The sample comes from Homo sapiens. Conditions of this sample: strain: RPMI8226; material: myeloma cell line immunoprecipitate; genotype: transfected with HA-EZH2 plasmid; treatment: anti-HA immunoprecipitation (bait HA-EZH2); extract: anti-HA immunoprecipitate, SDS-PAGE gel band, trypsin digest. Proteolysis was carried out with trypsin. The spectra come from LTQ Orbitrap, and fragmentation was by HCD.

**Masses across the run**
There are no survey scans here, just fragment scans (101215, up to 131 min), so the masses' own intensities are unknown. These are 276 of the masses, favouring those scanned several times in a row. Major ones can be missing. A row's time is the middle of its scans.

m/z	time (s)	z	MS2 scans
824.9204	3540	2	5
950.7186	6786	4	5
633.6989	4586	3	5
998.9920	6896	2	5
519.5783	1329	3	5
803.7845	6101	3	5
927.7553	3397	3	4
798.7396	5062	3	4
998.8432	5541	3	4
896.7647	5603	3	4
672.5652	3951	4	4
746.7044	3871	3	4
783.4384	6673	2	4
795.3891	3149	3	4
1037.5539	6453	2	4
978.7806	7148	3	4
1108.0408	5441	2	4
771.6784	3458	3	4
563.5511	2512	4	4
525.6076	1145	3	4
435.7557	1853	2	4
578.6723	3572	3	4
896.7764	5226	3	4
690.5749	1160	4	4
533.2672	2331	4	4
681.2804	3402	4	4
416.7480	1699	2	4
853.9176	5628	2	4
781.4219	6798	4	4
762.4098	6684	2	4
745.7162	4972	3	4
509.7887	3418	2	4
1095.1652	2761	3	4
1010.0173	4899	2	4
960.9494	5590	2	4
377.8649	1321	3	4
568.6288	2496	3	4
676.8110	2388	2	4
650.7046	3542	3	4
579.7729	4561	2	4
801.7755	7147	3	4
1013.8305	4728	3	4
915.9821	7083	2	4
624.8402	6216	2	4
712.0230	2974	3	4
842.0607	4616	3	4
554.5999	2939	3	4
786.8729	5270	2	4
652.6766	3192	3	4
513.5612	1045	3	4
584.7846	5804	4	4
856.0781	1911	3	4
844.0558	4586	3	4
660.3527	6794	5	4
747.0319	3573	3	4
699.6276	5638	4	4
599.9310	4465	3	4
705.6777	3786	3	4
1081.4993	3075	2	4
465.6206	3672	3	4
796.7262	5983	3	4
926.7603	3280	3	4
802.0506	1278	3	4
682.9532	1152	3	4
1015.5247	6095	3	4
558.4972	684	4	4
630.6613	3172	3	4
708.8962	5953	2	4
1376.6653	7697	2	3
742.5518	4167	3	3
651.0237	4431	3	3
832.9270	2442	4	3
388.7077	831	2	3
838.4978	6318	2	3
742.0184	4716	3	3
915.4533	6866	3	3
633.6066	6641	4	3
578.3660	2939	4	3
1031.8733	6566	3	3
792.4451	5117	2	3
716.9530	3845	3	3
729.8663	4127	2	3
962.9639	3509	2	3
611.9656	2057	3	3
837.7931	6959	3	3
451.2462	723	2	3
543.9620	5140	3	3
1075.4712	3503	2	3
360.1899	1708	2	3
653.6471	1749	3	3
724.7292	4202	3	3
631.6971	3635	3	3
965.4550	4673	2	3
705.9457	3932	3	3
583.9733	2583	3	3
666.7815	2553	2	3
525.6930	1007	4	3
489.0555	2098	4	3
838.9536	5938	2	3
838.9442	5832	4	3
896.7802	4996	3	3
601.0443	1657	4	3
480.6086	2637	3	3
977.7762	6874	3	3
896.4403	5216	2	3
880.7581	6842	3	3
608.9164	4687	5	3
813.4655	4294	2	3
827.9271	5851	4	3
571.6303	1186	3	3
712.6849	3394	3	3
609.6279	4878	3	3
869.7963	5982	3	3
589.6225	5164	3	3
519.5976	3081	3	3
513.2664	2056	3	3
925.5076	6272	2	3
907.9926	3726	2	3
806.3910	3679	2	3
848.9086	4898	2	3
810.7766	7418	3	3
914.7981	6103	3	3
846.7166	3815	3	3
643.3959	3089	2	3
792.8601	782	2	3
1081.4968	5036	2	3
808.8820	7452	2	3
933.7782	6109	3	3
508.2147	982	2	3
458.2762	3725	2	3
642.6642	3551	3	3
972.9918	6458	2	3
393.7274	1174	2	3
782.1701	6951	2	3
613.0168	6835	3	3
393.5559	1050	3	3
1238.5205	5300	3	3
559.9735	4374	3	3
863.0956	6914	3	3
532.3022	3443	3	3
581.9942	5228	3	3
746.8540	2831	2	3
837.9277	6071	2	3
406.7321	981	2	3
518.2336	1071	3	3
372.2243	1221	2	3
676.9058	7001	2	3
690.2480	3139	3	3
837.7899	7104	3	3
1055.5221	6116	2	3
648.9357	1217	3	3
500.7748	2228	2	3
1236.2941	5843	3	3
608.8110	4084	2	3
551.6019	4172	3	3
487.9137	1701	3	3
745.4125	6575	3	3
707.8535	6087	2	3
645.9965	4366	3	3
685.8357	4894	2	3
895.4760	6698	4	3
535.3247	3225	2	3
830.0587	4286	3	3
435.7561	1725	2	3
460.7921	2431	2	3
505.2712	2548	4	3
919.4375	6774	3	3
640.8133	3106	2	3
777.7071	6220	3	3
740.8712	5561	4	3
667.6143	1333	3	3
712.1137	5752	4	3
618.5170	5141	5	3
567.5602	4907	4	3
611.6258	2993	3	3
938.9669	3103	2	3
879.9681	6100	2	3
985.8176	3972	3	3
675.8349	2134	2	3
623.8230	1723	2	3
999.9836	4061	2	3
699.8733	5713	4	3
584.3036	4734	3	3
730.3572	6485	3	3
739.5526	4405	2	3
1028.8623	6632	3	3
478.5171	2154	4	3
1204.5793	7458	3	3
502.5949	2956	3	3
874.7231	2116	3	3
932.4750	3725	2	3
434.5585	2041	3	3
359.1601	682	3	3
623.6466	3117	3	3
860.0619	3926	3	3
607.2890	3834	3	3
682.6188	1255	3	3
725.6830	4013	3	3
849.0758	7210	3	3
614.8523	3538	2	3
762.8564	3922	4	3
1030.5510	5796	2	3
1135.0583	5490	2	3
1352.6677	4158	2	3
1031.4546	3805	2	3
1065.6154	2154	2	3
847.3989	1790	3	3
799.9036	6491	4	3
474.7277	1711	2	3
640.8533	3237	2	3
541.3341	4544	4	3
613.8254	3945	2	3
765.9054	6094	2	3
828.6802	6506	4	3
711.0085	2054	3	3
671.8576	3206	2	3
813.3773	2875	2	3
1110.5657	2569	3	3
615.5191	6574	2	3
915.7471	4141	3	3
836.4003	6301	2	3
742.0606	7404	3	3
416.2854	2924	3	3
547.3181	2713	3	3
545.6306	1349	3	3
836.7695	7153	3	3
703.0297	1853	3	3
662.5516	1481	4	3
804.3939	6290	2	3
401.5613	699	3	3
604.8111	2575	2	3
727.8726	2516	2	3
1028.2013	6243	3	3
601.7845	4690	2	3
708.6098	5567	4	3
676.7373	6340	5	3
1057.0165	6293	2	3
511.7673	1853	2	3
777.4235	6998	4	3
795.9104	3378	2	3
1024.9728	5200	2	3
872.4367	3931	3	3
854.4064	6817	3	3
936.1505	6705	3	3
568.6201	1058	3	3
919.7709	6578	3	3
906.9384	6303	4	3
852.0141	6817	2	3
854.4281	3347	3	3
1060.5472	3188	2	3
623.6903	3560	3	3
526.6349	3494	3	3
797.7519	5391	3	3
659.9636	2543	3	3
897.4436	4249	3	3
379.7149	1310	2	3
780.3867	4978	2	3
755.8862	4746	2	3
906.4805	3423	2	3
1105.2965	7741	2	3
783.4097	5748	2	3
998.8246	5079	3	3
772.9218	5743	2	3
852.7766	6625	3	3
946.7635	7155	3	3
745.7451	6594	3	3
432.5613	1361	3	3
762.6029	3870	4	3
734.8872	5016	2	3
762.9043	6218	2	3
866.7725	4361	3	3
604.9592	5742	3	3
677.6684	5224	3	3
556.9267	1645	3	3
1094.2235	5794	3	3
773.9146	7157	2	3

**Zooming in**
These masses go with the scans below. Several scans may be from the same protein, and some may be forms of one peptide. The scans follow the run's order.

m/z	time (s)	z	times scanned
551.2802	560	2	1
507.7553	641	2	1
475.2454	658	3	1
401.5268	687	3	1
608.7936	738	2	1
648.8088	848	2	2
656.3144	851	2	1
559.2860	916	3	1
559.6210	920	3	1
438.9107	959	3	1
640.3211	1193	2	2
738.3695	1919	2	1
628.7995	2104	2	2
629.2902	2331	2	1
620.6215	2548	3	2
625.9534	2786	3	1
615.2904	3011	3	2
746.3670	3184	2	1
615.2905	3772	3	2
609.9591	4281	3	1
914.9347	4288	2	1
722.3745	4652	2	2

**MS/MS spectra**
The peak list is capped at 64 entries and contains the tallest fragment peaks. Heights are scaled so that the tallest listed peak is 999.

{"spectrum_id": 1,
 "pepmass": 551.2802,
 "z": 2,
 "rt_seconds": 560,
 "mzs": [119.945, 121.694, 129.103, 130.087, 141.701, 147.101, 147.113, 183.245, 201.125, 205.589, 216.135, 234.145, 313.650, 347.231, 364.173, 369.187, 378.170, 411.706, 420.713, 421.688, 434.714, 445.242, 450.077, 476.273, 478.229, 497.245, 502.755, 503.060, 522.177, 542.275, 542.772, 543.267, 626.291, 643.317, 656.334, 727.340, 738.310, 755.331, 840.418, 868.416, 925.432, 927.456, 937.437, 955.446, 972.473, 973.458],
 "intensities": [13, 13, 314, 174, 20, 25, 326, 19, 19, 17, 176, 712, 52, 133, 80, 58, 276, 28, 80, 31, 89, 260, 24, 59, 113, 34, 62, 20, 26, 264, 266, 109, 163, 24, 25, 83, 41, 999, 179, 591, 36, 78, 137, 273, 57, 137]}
Peptide call: PDRQEEISK (99%)
Protein: Protein argonaute-2 (AGO2, Q9UKV8)
Annotation:
129.103 → y1-H2O
130.087 → y1-NH3
147.113 → y1
201.125 → int. IS
216.135 → y2-H2O
234.145 → y2
313.650 → b5++
347.231 → y3
369.187 → b3
378.170 → b6++
434.714 → b7++
445.242 → y7++
476.273 → y4
478.229 → b8++
497.245 → b4
502.755 → y8++
542.275 → p-H2O++
542.772 → p-NH3++
626.291 → b5
727.340 → a6
738.310 → b6-NH3
755.331 → b6
840.418 → a7
868.416 → b7
927.456 → a8
937.437 → b8-H2O
955.446 → b8

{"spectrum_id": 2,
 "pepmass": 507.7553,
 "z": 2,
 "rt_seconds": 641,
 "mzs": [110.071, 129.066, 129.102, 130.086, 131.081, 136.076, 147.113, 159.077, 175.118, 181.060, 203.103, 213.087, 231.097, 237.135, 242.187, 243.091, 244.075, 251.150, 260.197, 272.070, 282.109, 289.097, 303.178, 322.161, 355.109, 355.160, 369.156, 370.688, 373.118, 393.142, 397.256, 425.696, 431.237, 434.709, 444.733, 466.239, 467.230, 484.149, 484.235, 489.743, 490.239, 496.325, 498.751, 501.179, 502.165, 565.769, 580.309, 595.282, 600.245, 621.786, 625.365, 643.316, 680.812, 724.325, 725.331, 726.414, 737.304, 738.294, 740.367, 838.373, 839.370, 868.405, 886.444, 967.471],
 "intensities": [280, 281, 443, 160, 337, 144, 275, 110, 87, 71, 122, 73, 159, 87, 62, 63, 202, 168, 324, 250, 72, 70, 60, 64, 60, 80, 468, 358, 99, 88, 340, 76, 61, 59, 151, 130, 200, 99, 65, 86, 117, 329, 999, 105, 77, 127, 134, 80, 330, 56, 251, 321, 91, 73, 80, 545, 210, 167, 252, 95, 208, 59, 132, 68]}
Peptide call: QC[Carbamidomethyl]TEVHLK (99%)
Protein: Protein argonaute-2 (AGO2, Q9UKV8)
Annotation:
110.071 → imm(H)
129.102 → y1-H2O
130.086 → y1-NH3
147.113 → y1
203.103 → int. TE-CO
213.087 → int. TE-H2O
231.097 → int. TE
237.135 → int. VH
242.187 → y2-H2O
251.150 → int. HL
260.197 → y2
272.070 → b2-NH3
289.097 → b2
369.156 → b6-H2O++
373.118 → b3-NH3
397.256 → y3
425.696 → b7-H2O++
434.709 → b7++
496.325 → y4
498.751 → p-H2O++
501.179 → b4-H2O
502.165 → b4-NH3
600.245 → b5-H2O
625.365 → y5
726.414 → y6
737.304 → b6-H2O
738.294 → b6-NH3
868.405 → b7
886.444 → y7
Probably co-isolated: SATEYKNEEYQR (3+, m/z 506.57): b2 159.077, y1 175.118, y2 303.178, y3 466.239, y4 595.282, y5 724.325, y6 838.373

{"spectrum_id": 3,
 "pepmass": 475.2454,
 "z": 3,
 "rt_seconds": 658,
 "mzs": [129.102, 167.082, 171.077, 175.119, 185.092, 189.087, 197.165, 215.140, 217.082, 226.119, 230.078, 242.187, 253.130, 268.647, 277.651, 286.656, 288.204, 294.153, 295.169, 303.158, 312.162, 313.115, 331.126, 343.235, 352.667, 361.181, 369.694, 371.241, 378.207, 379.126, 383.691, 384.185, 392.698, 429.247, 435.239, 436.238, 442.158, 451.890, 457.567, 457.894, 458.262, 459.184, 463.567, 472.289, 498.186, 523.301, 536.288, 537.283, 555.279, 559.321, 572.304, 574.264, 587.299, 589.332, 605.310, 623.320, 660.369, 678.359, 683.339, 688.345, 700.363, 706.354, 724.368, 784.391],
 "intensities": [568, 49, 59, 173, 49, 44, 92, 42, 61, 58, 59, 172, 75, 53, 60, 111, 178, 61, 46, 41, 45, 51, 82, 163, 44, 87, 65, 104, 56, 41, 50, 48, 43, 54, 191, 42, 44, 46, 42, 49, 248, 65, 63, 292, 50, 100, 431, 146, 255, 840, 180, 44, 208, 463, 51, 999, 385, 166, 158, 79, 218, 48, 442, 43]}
Peptide call: KLTDNQTSTM[Oxidation]IR (99%)
Protein: Protein argonaute-2 (AGO2, Q9UKV8)
Annotation:
171.077 → int. TS-H2O
175.119 → y1
189.087 → int. TS
215.140 → int. LT
217.082 → int. TD
230.078 → int. DN
242.187 → b2
268.647 → y4++
277.651 → b5-H2O++
286.656 → b5++
288.204 → y2
303.158 → y5-H2O++
312.162 → y5++
313.115 → int. TDN-H2O
331.126 → int. TDN
343.235 → b3
371.241 → y3-CH4SO
392.698 → b7-NH3++
435.239 → y3
458.262 → b4
459.184 → int. TDNQ
472.289 → y4-CH4SO
536.288 → y4
555.279 → b5-NH3
559.321 → y5-CH4SO
572.304 → b5
605.310 → y5-H2O
623.320 → y5
660.369 → y6-CH4SO
683.339 → b6-NH3
700.363 → b6
706.354 → y6-H2O
724.368 → y6
784.391 → b7-NH3

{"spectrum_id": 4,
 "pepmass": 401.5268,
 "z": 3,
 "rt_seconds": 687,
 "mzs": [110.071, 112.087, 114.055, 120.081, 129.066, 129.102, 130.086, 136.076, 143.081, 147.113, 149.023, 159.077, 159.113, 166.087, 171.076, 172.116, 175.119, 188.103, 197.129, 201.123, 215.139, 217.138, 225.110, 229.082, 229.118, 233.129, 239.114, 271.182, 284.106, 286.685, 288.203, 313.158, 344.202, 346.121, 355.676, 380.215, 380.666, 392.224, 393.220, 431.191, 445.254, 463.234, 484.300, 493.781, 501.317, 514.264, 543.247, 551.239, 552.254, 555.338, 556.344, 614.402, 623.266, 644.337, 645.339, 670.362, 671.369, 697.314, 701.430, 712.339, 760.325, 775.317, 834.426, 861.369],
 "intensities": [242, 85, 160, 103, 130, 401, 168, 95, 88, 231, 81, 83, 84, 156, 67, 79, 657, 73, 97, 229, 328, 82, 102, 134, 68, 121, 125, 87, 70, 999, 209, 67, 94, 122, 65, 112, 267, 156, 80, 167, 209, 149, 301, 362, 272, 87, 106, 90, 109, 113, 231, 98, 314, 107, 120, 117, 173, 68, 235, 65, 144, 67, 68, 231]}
Peptide call: VEITHC[Carbamidomethyl]GQMK (99%)
Protein: Protein argonaute-2 (AGO2, Q9UKV8)
Annotation:
110.071 → imm(H)
129.102 → y1-H2O
130.086 → y1-NH3
147.113 → y1
201.123 → a2
229.118 → b2
346.121 → int. C[Carbamidomethyl]GQ
380.666 → y6++
431.191 → y7++
463.234 → y4
543.247 → y9-H2O++
552.254 → y9++
623.266 → y5
760.325 → y6
861.369 → y7

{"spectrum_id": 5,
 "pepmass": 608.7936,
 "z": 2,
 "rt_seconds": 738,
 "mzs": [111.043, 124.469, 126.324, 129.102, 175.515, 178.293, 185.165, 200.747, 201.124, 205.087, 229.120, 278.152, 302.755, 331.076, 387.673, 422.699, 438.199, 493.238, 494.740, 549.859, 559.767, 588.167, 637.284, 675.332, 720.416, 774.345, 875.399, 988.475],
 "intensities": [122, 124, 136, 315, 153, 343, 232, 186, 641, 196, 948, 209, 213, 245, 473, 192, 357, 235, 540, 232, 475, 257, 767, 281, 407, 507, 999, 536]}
Against scan 4, the neutral mass is about 14.01 Da heavier. Shared peaks include that scan's b2. Shifted by that mass, divided by the ion's charge: scan 4's y5 to 637.284, y6 to 774.345, y6++ to 387.673, y7 to 875.399, y7++ to 438.199.
Peptide call: VEITHC[Propionamide]GQMK (70%)
Protein: Protein argonaute-2 (AGO2, Q9UKV8), if the peptide is right
Annotation:
129.102 → y1-H2O
201.124 → a2
229.120 → b2
278.152 → y2
387.673 → y6++
438.199 → y7++
494.740 → y8++
637.284 → y5
774.345 → y6
875.399 → y7
988.475 → y8

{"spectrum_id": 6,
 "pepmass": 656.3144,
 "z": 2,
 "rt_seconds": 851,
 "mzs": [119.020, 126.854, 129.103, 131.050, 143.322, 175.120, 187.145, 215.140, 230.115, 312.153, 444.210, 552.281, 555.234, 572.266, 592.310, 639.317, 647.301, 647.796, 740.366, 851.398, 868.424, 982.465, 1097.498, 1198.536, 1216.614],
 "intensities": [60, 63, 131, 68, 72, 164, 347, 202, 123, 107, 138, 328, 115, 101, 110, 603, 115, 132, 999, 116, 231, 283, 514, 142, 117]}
Peptide call: LTDNQTSTM[Dioxidation]IR (85%)
Protein: Protein argonaute-2 (AGO2, Q9UKV8)
Annotation:
175.120 → y1
187.145 → a2
215.140 → b2
230.115 → int. QT
312.153 → b3-H2O
444.210 → b4
552.281 → y4
572.266 → b5
639.317 → y5
647.796 → p-NH3++
740.366 → y6
851.398 → y7-NH3
868.424 → y7
982.465 → y8
1097.498 → y9
1198.536 → y10

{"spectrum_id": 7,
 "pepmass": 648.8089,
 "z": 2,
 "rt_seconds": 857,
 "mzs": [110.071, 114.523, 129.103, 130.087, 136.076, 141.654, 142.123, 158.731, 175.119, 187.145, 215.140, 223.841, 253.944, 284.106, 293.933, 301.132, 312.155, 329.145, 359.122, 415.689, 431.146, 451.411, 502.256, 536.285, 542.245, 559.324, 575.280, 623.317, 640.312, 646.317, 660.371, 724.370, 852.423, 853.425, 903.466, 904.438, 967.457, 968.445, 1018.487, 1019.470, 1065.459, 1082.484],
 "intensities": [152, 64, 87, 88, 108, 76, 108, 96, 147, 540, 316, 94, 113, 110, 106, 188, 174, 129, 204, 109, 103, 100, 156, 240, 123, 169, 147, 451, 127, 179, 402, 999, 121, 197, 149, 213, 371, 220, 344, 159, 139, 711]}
Relative to scan 3, this peptide measures about 127.11 Da lighter. Recurring here: that scan's y1, y4, y5 and y6.
Peptide call: LTDN[Deamidated]QTSTM[Oxidation]IR (75%); alternatively LTDNQ[Deamidated]TSTM[Oxidation]IR (20%)
Protein: Protein argonaute-2 (AGO2, Q9UKV8)
Annotation, assuming the first:
175.119 → y1
187.145 → a2
215.140 → b2
312.155 → b3-H2O
359.122 → int. DN[Deamidated]Q
536.285 → y4
559.324 → y5-CH4SO
623.317 → y5
660.371 → y6-CH4SO
724.370 → y6
852.423 → y7
967.457 → y8
1018.487 → y9-CH4SO
1065.459 → y9-NH3
1082.484 → y9

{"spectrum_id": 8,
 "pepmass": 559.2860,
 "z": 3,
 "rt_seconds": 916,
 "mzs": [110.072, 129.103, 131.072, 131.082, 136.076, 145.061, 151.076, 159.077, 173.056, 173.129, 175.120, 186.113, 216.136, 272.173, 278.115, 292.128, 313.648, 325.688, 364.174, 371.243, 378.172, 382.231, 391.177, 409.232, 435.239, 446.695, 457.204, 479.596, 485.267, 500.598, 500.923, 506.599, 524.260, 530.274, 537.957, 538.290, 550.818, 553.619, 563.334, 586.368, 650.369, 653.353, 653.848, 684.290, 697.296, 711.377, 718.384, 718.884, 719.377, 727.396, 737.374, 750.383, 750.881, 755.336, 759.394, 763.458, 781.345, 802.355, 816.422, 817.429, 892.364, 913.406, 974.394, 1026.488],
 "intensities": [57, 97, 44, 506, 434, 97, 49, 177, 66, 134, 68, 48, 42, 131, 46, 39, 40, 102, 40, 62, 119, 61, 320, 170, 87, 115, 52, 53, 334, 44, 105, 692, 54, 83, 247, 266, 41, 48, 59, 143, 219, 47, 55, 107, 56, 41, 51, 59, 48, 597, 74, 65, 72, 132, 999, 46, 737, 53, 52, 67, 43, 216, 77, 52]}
Peptide call: SAPDRQEEISKLM[Oxidation]R (99%)
Protein: Protein argonaute-2 (AGO2, Q9UKV8)
Annotation:
131.082 → a2
159.077 → b2
175.120 → y1
325.688 → y5++
371.243 → y3-CH4SO
382.231 → y6++
435.239 → y3
457.204 → b8++
506.599 → y12+++
530.274 → y13+++
537.957 → p-CH4SO+++
538.290 → p-CH4SO+++ iso1
563.334 → y4
586.368 → y5-CH4SO
650.369 → y5
653.353 → y10++
727.396 → y12-CH4SO++
750.383 → y12-H2O++
750.881 → y12-NH3++
755.336 → int. PDRQEE
759.394 → y12++
763.458 → y6
913.406 → b8
1026.488 → b9

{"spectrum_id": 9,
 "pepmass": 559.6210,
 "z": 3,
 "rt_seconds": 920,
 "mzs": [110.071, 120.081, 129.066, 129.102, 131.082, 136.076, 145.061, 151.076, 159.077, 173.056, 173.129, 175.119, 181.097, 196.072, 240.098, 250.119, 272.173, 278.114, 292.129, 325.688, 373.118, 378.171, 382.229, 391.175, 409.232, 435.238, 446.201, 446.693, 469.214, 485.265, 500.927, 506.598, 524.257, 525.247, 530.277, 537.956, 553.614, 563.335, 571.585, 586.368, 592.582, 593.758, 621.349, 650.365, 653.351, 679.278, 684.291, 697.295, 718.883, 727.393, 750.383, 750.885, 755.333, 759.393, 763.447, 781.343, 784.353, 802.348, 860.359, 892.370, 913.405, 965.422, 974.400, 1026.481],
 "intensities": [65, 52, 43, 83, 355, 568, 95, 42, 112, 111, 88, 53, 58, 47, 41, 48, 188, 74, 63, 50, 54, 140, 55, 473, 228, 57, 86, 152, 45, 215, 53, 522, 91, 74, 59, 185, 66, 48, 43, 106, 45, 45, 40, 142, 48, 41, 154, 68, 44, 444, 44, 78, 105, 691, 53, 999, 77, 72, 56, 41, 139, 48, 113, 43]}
Peptide call: SAPDRQEEISKLM[Oxidation]R at M+1 (99%)
Protein: Protein argonaute-2 (AGO2, Q9UKV8)
Annotation:
131.082 → a2
159.077 → b2
175.119 → y1
325.688 → y5++
382.229 → y6++
435.238 → y3
506.598 → y12+++
530.277 → y13+++
537.956 → p-CH4SO+++
553.614 → p-NH3+++
563.335 → y4
586.368 → y5-CH4SO
621.349 → y10-CH4SO++
650.365 → y5
653.351 → y10++
727.393 → y12-CH4SO++
750.383 → y12-H2O++
750.885 → y12-NH3++
755.333 → int. PDRQEE
759.393 → y12++
763.447 → y6
784.353 → b7
913.405 → b8
1026.481 → b9

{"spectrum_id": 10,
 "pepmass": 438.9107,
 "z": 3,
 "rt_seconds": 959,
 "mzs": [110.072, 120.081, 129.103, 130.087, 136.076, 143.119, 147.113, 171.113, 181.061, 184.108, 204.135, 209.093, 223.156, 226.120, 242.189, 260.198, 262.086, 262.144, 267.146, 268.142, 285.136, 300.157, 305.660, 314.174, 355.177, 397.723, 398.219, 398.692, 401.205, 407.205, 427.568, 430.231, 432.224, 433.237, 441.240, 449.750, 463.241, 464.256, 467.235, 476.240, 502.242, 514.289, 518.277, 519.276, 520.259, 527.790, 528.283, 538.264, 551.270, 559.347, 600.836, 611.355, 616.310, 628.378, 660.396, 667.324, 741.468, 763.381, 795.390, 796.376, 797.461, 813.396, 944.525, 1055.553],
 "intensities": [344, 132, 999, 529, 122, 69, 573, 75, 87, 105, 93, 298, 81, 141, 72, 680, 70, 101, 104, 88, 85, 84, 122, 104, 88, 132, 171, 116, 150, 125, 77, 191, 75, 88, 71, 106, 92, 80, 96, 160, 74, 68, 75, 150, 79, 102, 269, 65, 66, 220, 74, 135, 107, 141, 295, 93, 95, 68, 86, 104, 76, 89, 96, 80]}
Peptide call: NKQFHTGIEIK (99%)
Protein: Protein argonaute-2 (AGO2, Q9UKV8)
Annotation:
110.072 → imm(H)
120.081 → imm(F)
129.103 → y1-H2O
130.087 → y1-NH3
143.119 → int. GI-CO
147.113 → y1
171.113 → int. GI
226.120 → b2-NH3
242.189 → y2-H2O
260.198 → y2
285.136 → int. FH
300.157 → int. GIE
398.692 → b7-NH3++
401.205 → int. TGIE
407.205 → b7++
433.237 → p-NH3+++
464.256 → y8-NH3++
518.277 → b4
527.790 → y9-H2O++
528.283 → y9-NH3++
559.347 → y5
600.836 → y10++
660.396 → y6
795.390 → b7-H2O
796.376 → b7-NH3
797.461 → y7
813.396 → b7
944.525 → y8
1055.553 → y9-NH3

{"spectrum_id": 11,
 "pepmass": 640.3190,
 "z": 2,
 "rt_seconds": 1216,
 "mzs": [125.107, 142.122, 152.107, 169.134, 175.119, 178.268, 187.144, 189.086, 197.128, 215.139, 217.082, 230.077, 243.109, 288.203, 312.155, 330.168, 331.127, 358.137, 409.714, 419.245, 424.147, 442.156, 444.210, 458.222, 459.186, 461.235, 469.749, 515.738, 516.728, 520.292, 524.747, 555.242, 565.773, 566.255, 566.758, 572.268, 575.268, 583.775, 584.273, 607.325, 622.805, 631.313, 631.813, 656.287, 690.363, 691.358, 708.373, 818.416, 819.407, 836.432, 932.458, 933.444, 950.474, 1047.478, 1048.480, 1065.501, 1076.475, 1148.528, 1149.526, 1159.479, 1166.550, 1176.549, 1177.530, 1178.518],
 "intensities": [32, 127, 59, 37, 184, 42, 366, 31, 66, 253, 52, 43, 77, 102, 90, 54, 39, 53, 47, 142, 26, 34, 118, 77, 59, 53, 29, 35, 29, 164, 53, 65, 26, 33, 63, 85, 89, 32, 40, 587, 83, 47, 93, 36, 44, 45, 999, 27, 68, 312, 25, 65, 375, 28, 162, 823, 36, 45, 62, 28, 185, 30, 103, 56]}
Compared with scan 6, the neutral mass is about 31.99 Da lighter. Recurring here: that scan's b2, b4, b5 and y1. Shifted by that mass: that scan's y4 to 520.292, y5 to 607.325, y6 to 708.373, y7 to 836.432, y8 to 950.474.
Peptide call: LTDNQTSTMIR (99%)
Protein: Protein argonaute-2 (AGO2, Q9UKV8)
Annotation:
175.119 → y1
187.144 → a2
189.086 → int. TS
197.128 → b2-H2O
215.139 → b2
217.082 → int. TD
230.077 → int. DN
243.109 → int. NQ
288.203 → y2
312.155 → b3-H2O
330.168 → b3
331.127 → int. TDN
358.137 → int. DNQ
409.714 → y7-H2O++
419.245 → y3
444.210 → b4
459.186 → int. TDNQ
520.292 → y4
555.242 → b5-NH3
572.268 → b5
575.268 → y10-NH3++
583.775 → y10++
584.273 → y10++ iso1
607.325 → y5
631.313 → p-H2O++
631.813 → p-NH3++
656.287 → b6-NH3
690.363 → y6-H2O
708.373 → y6
818.416 → y7-H2O
819.407 → y7-NH3
836.432 → y7
932.458 → y8-H2O
933.444 → y8-NH3
950.474 → y8
1048.480 → y9-NH3
1065.501 → y9
1148.528 → y10-H2O
1149.526 → y10-NH3
1166.550 → y10

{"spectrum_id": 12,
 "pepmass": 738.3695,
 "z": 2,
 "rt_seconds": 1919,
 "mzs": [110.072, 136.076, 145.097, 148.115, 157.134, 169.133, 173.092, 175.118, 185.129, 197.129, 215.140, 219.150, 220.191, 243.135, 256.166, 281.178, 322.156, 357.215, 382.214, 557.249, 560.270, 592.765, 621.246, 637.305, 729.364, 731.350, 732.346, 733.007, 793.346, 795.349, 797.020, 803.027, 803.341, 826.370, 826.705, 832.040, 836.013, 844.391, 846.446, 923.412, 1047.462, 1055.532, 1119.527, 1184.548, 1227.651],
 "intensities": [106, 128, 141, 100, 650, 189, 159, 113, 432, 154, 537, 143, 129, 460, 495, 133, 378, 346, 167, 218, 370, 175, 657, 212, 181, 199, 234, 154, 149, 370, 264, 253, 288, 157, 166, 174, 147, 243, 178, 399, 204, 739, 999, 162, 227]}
Peptide call: AIATPVQGVWDM[Dioxidation]R (45%); alternatively AIATPVQGVW[Dioxidation]DMR (40%)
Protein: Protein argonaute-2 (AGO2, Q9UKV8)
Annotation, assuming the first:
145.097 → int. AT-CO
157.134 → a2
169.133 → int. PV-CO
173.092 → int. AT
175.118 → y1
185.129 → b2
197.129 → int. PV
256.166 → b3
357.215 → b4
560.270 → y9++
621.246 → y4-H2O
637.305 → y11-H2O++
729.364 → p-H2O++
795.349 → y6
923.412 → y7
1119.527 → y9

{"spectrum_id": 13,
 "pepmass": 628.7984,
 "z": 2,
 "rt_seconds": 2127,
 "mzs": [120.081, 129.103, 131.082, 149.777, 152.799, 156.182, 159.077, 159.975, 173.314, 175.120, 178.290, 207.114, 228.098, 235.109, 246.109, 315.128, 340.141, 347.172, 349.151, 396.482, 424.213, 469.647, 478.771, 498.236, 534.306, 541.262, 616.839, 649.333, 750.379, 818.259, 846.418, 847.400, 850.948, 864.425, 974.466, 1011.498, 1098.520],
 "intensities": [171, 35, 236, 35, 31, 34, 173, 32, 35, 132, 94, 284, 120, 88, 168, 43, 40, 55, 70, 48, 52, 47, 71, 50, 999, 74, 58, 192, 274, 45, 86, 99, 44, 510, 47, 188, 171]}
Peptide call: SASFNTDPYVR (99%)
Protein: Protein argonaute-2 (AGO2, Q9UKV8)
Annotation:
120.081 → imm(F)
131.082 → a2
159.077 → b2
175.120 → y1
207.114 → int. SF-CO
228.098 → b3-H2O
235.109 → int. SF
246.109 → b3
349.151 → int. SFN
534.306 → y4
649.333 → y5
750.379 → y6
846.418 → y7-H2O
847.400 → y7-NH3
864.425 → y7
1011.498 → y8
1098.520 → y9

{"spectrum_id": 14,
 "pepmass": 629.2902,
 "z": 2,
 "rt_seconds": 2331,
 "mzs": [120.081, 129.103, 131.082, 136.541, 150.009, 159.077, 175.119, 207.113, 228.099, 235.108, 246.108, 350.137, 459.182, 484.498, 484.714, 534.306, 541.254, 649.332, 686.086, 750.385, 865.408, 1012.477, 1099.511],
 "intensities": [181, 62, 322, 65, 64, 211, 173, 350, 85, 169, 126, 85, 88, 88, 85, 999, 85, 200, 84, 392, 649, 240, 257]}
Compared with scan 13, this peptide measures about 0.98 Da heavier. Shared peaks include that scan's b2, b3, y1, y4, y5 and y6. Shifted by that mass: that scan's y7 to 865.408, y8 to 1012.477, y9 to 1099.511.
Peptide call: SASFN[Deamidated]TDPYVR (99%)
Protein: Protein argonaute-2 (AGO2, Q9UKV8)
Annotation:
120.081 → imm(F)
131.082 → a2
159.077 → b2
175.119 → y1
207.113 → int. SF-CO
228.099 → b3-H2O
235.108 → int. SF
246.108 → b3
350.137 → int. SFN[Deamidated]
534.306 → y4
541.254 → y9-H2O++
649.332 → y5
750.385 → y6
865.408 → y7
1012.477 → y8
1099.511 → y9

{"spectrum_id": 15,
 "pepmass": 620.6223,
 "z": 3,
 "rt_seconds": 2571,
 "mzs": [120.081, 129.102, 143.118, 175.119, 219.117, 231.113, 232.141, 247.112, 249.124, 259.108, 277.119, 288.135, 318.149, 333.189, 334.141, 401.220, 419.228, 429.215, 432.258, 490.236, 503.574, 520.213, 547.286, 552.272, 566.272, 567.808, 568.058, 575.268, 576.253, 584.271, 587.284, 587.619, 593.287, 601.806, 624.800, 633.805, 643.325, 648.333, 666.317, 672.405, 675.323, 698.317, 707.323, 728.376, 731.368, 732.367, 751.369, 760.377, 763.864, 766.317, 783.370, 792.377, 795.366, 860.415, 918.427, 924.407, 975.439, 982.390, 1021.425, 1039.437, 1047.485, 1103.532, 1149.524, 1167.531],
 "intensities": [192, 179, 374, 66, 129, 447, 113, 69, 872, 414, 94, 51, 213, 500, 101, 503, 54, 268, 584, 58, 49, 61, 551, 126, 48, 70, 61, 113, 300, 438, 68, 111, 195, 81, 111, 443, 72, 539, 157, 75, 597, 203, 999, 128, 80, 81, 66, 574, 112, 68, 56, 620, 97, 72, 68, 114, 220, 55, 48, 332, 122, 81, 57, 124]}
Peptide call: EFGIM[Oxidation]VKDEM[Oxidation]TDVTGR (99%)
Protein: Protein argonaute-2 (AGO2, Q9UKV8)
Annotation:
120.081 → imm(F)
175.119 → y1
219.117 → int. M[Oxidation]V-CO
232.141 → y2
247.112 → int. M[Oxidation]V
249.124 → a2
259.108 → b2-H2O
277.119 → b2
318.149 → int. GIM[Oxidation]
333.189 → y3
334.141 → b3
429.215 → b4-H2O
432.258 → y4
490.236 → int. M[Oxidation]VKD
547.286 → y5
552.272 → y10-CH4SO++
575.268 → y10-H2O++
576.253 → b5-H2O
584.271 → y10++
601.806 → y11-CH4SO++
624.800 → y11-H2O++
633.805 → y11++
648.333 → y6
675.323 → b6-H2O
698.317 → y12-H2O++
707.323 → y12++
731.368 → y7-CH4SO
760.377 → y14-CH4SO++
763.864 → y13++
783.370 → y14-H2O++
792.377 → y14++
795.366 → y7
860.415 → y8-CH4SO
924.407 → y8
975.439 → y9-CH4SO
1021.425 → y9-H2O
1039.437 → y9
1047.485 → b9-H2O
1103.532 → y10-CH4SO
1149.524 → y10-H2O
1167.531 → y10

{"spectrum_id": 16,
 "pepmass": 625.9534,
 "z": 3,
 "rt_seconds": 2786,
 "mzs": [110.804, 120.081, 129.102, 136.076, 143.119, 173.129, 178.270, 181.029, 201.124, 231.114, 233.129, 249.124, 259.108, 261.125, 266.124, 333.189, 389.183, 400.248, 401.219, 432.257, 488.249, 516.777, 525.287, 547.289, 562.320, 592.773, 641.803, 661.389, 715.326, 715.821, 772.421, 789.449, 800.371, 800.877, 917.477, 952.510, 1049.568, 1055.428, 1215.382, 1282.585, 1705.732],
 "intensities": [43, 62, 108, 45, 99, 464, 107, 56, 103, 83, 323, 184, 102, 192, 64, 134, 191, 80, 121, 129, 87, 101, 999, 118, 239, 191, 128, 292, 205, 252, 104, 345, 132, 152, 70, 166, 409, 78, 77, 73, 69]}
Peptide call: EFGIM[Oxidation]VKDEM[Dioxidation]TDVTGR (40%)
Protein: Protein argonaute-2 (AGO2, Q9UKV8), if the peptide is right
Annotation:
120.081 → imm(F)
249.124 → a2
259.108 → b2-H2O
333.189 → y3
432.257 → y4
547.289 → y5
641.803 → y11++
715.326 → y12++
800.371 → y14++
800.877 → y14++ iso1
1055.428 → y9
1282.585 → y11

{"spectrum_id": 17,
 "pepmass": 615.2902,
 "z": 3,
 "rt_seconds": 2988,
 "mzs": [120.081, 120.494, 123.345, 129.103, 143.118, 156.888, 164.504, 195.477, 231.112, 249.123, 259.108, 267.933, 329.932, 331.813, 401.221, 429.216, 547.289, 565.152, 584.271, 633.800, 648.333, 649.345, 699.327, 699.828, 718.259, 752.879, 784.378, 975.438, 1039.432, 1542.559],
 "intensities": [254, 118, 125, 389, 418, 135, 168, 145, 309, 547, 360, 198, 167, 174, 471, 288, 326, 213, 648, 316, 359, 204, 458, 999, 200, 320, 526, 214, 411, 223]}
Against scan 15, this peptide measures about 16.00 Da lighter. Shared peaks include scan 15's y5, y6, y9, y10++ and y11++. Shifted by that mass, divided by the ion's charge: scan 15's y12++ to 699.327, y14++ to 784.378.
Peptide call: EFGIMVKDEM[Oxidation]TDVTGR (90%)
Protein: Protein argonaute-2 (AGO2, Q9UKV8)
Annotation:
120.081 → imm(F)
249.123 → a2
259.108 → b2-H2O
401.221 → int. GIMV
429.216 → b4-H2O
547.289 → y5
584.271 → y10++
633.800 → y11++
648.333 → y6
699.327 → y12++
784.378 → y14++
975.438 → y9-CH4SO
1039.432 → y9

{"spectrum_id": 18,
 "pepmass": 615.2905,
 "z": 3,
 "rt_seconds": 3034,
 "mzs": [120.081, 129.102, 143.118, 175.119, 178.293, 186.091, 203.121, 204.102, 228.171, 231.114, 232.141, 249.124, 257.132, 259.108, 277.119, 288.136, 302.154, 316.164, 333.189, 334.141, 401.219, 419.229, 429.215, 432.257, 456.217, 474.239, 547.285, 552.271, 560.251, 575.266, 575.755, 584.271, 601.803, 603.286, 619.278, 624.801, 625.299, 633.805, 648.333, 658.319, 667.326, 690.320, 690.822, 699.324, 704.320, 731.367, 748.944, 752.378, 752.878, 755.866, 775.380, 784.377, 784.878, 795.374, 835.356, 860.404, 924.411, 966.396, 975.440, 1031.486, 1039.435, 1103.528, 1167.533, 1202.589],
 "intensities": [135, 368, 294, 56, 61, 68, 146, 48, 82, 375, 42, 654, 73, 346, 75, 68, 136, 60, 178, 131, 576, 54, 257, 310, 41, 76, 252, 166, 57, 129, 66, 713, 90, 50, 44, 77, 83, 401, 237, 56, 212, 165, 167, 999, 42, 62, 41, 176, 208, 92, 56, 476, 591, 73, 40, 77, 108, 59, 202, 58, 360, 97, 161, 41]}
The same precursor as scan 17. Recurring here: scan 17's y5, y6, y9, y10++, y11++, y12++ and y14++.
Peptide call: EFGIMVKDEM[Oxidation]TDVTGR (99%)
Protein: Protein argonaute-2 (AGO2, Q9UKV8)
Annotation:
120.081 → imm(F)
175.119 → y1
228.171 → int. VK
232.141 → y2
249.124 → a2
259.108 → b2-H2O
277.119 → b2
302.154 → int. GIM
316.164 → y3-NH3
333.189 → y3
334.141 → b3
429.215 → b4-H2O
432.257 → y4
474.239 → int. MVKD
547.285 → y5
552.271 → y10-CH4SO++
560.251 → b5-H2O
575.266 → y10-H2O++
575.755 → y10-NH3++
584.271 → y10++
601.803 → y11-CH4SO++
624.801 → y11-H2O++
625.299 → y11-H2O++ iso1
633.805 → y11++
648.333 → y6
667.326 → y12-CH4SO++
690.320 → y12-H2O++
690.822 → y12-H2O++ iso1
699.324 → y12++
731.367 → y7-CH4SO
752.378 → y14-CH4SO++
752.878 → y14-CH4SO++ iso1
755.866 → y13++
775.380 → y14-H2O++
784.377 → y14++
784.878 → y14++ iso1
795.374 → y7
924.411 → y8
975.440 → y9-CH4SO
1031.486 → b9-H2O
1039.435 → y9
1103.528 → y10-CH4SO
1167.533 → y10

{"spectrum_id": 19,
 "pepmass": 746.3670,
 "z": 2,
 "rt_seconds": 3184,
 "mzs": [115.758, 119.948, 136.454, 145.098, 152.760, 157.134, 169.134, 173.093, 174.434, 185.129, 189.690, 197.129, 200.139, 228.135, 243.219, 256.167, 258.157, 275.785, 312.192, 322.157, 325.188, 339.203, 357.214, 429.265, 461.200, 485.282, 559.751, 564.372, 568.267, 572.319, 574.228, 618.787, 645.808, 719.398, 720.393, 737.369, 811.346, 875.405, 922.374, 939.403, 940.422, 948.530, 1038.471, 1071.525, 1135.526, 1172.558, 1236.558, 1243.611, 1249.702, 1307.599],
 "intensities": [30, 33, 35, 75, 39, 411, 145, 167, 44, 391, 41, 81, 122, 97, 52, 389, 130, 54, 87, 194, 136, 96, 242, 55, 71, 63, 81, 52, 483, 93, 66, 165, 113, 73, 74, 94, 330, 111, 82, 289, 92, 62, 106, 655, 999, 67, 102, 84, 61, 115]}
Peptide call: AIATPVQGVW[Dioxidation]DM[Oxidation]R (85%)
Protein: Protein argonaute-2 (AGO2, Q9UKV8)
Annotation:
145.098 → int. AT-CO
157.134 → a2
169.134 → int. PV-CO
173.093 → int. AT
185.129 → b2
197.129 → int. PV
200.139 → int. VQ-CO
228.135 → int. VQ
256.167 → b3
258.157 → y2-CH4SO
322.157 → y2
325.188 → int. PVQ
339.203 → b4-H2O
357.214 → b4
461.200 → y7-H2O++
559.751 → y9-NH3++
568.267 → y9++
618.787 → y10++
737.369 → p-H2O++
811.346 → y6
875.405 → y7-CH4SO
922.374 → y7-NH3
939.403 → y7
1038.471 → y8
1071.525 → y9-CH4SO
1135.526 → y9
1236.558 → y10
1243.611 → y11-CH4SO
1307.599 → y11

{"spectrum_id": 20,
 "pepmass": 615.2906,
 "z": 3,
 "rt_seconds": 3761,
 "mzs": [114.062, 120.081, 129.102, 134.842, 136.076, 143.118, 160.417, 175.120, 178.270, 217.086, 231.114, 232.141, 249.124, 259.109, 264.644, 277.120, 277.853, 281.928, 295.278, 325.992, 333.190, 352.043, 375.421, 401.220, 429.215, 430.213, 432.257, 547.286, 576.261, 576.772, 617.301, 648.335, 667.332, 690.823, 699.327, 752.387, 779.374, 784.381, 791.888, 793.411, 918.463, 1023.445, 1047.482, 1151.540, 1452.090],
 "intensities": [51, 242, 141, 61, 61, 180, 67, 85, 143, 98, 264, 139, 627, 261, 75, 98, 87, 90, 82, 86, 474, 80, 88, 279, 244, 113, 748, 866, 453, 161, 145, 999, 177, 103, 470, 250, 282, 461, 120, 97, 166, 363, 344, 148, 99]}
Same precursor as scan 18, but 12 min later. A modification may sit on another residue here, which would move the fragments between the two sites. Recurring here: that scan's y1, y2, y3, y4, y5, y6, y12++ and y14++.
Peptide call: EFGIM[Oxidation]VKDEMTDVTGR (99%)
Protein: Protein argonaute-2 (AGO2, Q9UKV8)
Annotation:
120.081 → imm(F)
175.120 → y1
232.141 → y2
249.124 → a2
259.109 → b2-H2O
277.120 → b2
333.190 → y3
429.215 → b4-H2O
432.257 → y4
547.286 → y5
617.301 → y11-NH3++
648.335 → y6
667.332 → y12-CH4SO++
699.327 → y12++
779.374 → y7
784.381 → y14++
1023.445 → y9
1047.482 → b9-H2O
1151.540 → y10

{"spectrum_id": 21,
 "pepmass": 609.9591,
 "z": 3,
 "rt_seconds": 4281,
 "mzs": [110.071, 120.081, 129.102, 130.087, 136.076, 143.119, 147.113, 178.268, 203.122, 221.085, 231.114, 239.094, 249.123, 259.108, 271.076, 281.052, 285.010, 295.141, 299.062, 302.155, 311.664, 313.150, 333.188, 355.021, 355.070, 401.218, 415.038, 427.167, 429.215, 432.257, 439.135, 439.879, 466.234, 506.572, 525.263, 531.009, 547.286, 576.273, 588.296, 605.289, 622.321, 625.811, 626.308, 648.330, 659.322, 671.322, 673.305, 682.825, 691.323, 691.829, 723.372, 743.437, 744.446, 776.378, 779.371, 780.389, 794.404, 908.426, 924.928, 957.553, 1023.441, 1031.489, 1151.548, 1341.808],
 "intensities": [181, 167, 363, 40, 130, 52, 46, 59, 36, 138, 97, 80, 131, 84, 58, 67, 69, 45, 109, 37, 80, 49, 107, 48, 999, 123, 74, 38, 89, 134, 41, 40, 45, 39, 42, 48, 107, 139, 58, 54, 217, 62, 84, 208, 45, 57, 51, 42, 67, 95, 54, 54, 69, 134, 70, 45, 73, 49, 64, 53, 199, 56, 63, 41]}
Against scan 17, the neutral mass is about 15.99 Da lighter. The peaks in common include scan 17's y5 and y6. Shifted by that mass, divided by the ion's charge: that scan's y9 to 1023.441, y10++ to 576.273, y11++ to 625.811, y12++ to 691.323, y14++ to 776.378.
Peptide call: EFGIMVKDEMTDVTGR (99%)
Protein: Protein argonaute-2 (AGO2, Q9UKV8)
Annotation:
120.081 → imm(F)
249.123 → a2
259.108 → b2-H2O
302.155 → int. GIM
333.188 → y3
429.215 → b4-H2O
432.257 → y4
547.286 → y5
576.273 → y10++
625.811 → y11++
626.308 → y11++ iso1
648.330 → y6
659.322 → b6-H2O
691.323 → y12++
691.829 → y12++ iso1
776.378 → y14++
779.371 → y7
908.426 → y8
1023.441 → y9
1031.489 → b9-H2O
1151.548 → y10

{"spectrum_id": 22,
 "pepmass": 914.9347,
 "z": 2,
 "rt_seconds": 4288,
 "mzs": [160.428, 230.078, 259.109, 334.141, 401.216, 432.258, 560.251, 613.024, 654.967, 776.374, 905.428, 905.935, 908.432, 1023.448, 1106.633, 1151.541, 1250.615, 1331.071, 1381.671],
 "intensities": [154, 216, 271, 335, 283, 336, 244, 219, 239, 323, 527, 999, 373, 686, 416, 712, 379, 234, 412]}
Peptide call: EFGIMVKDEMTDVTGR at M+1 (99%)
Protein: Protein argonaute-2 (AGO2, Q9UKV8)
Annotation:
259.109 → b2-H2O
334.141 → b3
432.258 → y4
560.251 → b5-H2O
776.374 → y14++
905.428 → p-H2O++
905.935 → p-NH3++
908.432 → y8
1023.448 → y9
1151.541 → y10
1250.615 → y11
1381.671 → y12

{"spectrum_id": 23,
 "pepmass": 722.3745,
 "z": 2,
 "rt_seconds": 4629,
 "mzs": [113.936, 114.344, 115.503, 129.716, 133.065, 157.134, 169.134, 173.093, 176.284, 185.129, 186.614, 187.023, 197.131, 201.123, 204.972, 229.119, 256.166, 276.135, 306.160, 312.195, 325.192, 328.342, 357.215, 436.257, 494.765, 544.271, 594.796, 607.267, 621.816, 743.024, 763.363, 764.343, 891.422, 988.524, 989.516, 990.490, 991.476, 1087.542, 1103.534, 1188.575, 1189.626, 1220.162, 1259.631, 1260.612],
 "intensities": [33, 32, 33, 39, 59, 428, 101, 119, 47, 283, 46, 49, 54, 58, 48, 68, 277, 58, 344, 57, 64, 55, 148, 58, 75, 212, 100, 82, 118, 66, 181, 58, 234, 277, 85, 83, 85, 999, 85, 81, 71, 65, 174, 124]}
Compared with scan 19, the neutral mass is about 47.98 Da lighter. Shared peaks include scan 19's b2, b3 and b4. Shifted by that mass, divided by the ion's charge: scan 19's y6 to 763.363, y7 to 891.422, y8 to 990.490, y9 to 1087.542, y9++ to 544.271.
Peptide call: AIATPVQGVWDMR (99%)
Protein: Protein argonaute-2 (AGO2, Q9UKV8)
Annotation:
157.134 → a2
169.134 → int. PV-CO
173.093 → int. AT
185.129 → b2
197.131 → int. PV
256.166 → b3
306.160 → y2
357.215 → b4
436.257 → b5-H2O
544.271 → y9++
594.796 → y10++
607.267 → y4
763.363 → y6
891.422 → y7
990.490 → y8
1087.542 → y9
1188.575 → y10
1259.631 → y11

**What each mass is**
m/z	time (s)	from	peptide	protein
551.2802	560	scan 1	PDRQEEISK	AGO2
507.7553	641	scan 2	QC[Carbamidomethyl]TEVHLK	AGO2
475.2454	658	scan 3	KLTDNQTSTM[Oxidation]IR	AGO2
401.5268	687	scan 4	VEITHC[Carbamidomethyl]GQMK	AGO2
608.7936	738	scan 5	VEITHC[Propionamide]GQMK (uncertain)	AGO2, if the peptide is right
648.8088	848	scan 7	LTDN[Deamidated]QTSTM[Oxidation]IR (site uncertain)	AGO2
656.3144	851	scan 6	LTDNQTSTM[Dioxidation]IR	AGO2
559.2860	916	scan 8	SAPDRQEEISKLM[Oxidation]R	AGO2
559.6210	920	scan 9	SAPDRQEEISKLM[Oxidation]R at M+1	AGO2
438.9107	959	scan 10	NKQFHTGIEIK	AGO2
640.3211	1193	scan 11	LTDNQTSTMIR	AGO2
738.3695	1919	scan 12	AIATPVQGVWDM[Dioxidation]R (site uncertain)	AGO2
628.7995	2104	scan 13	SASFNTDPYVR	AGO2
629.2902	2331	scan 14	SASFN[Deamidated]TDPYVR	AGO2
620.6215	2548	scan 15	EFGIM[Oxidation]VKDEM[Oxidation]TDVTGR	AGO2
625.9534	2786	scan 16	EFGIM[Oxidation]VKDEM[Dioxidation]TDVTGR (only a guess)	AGO2, if the peptide is right
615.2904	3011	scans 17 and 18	EFGIMVKDEM[Oxidation]TDVTGR	AGO2
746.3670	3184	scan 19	AIATPVQGVW[Dioxidation]DM[Oxidation]R	AGO2
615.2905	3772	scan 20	EFGIM[Oxidation]VKDEMTDVTGR	AGO2
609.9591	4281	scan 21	EFGIMVKDEMTDVTGR	AGO2
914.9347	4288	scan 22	EFGIMVKDEMTDVTGR at M+1	AGO2
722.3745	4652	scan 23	AIATPVQGVWDMR	AGO2

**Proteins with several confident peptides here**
- Scans 1, 2, 3, 4, 6, 7, 8, 9, 10, 11, 12, 13, 14, 15, 17, 18, 19, 20, 21, 22 and 23: 10 peptides of Protein argonaute-2 (AGO2, Q9UKV8). These scans cover residues 267-276, 355-366, 371-411, 426-449 and 461-468 of its 859 residues. Scans 5 and 16 may belong here too.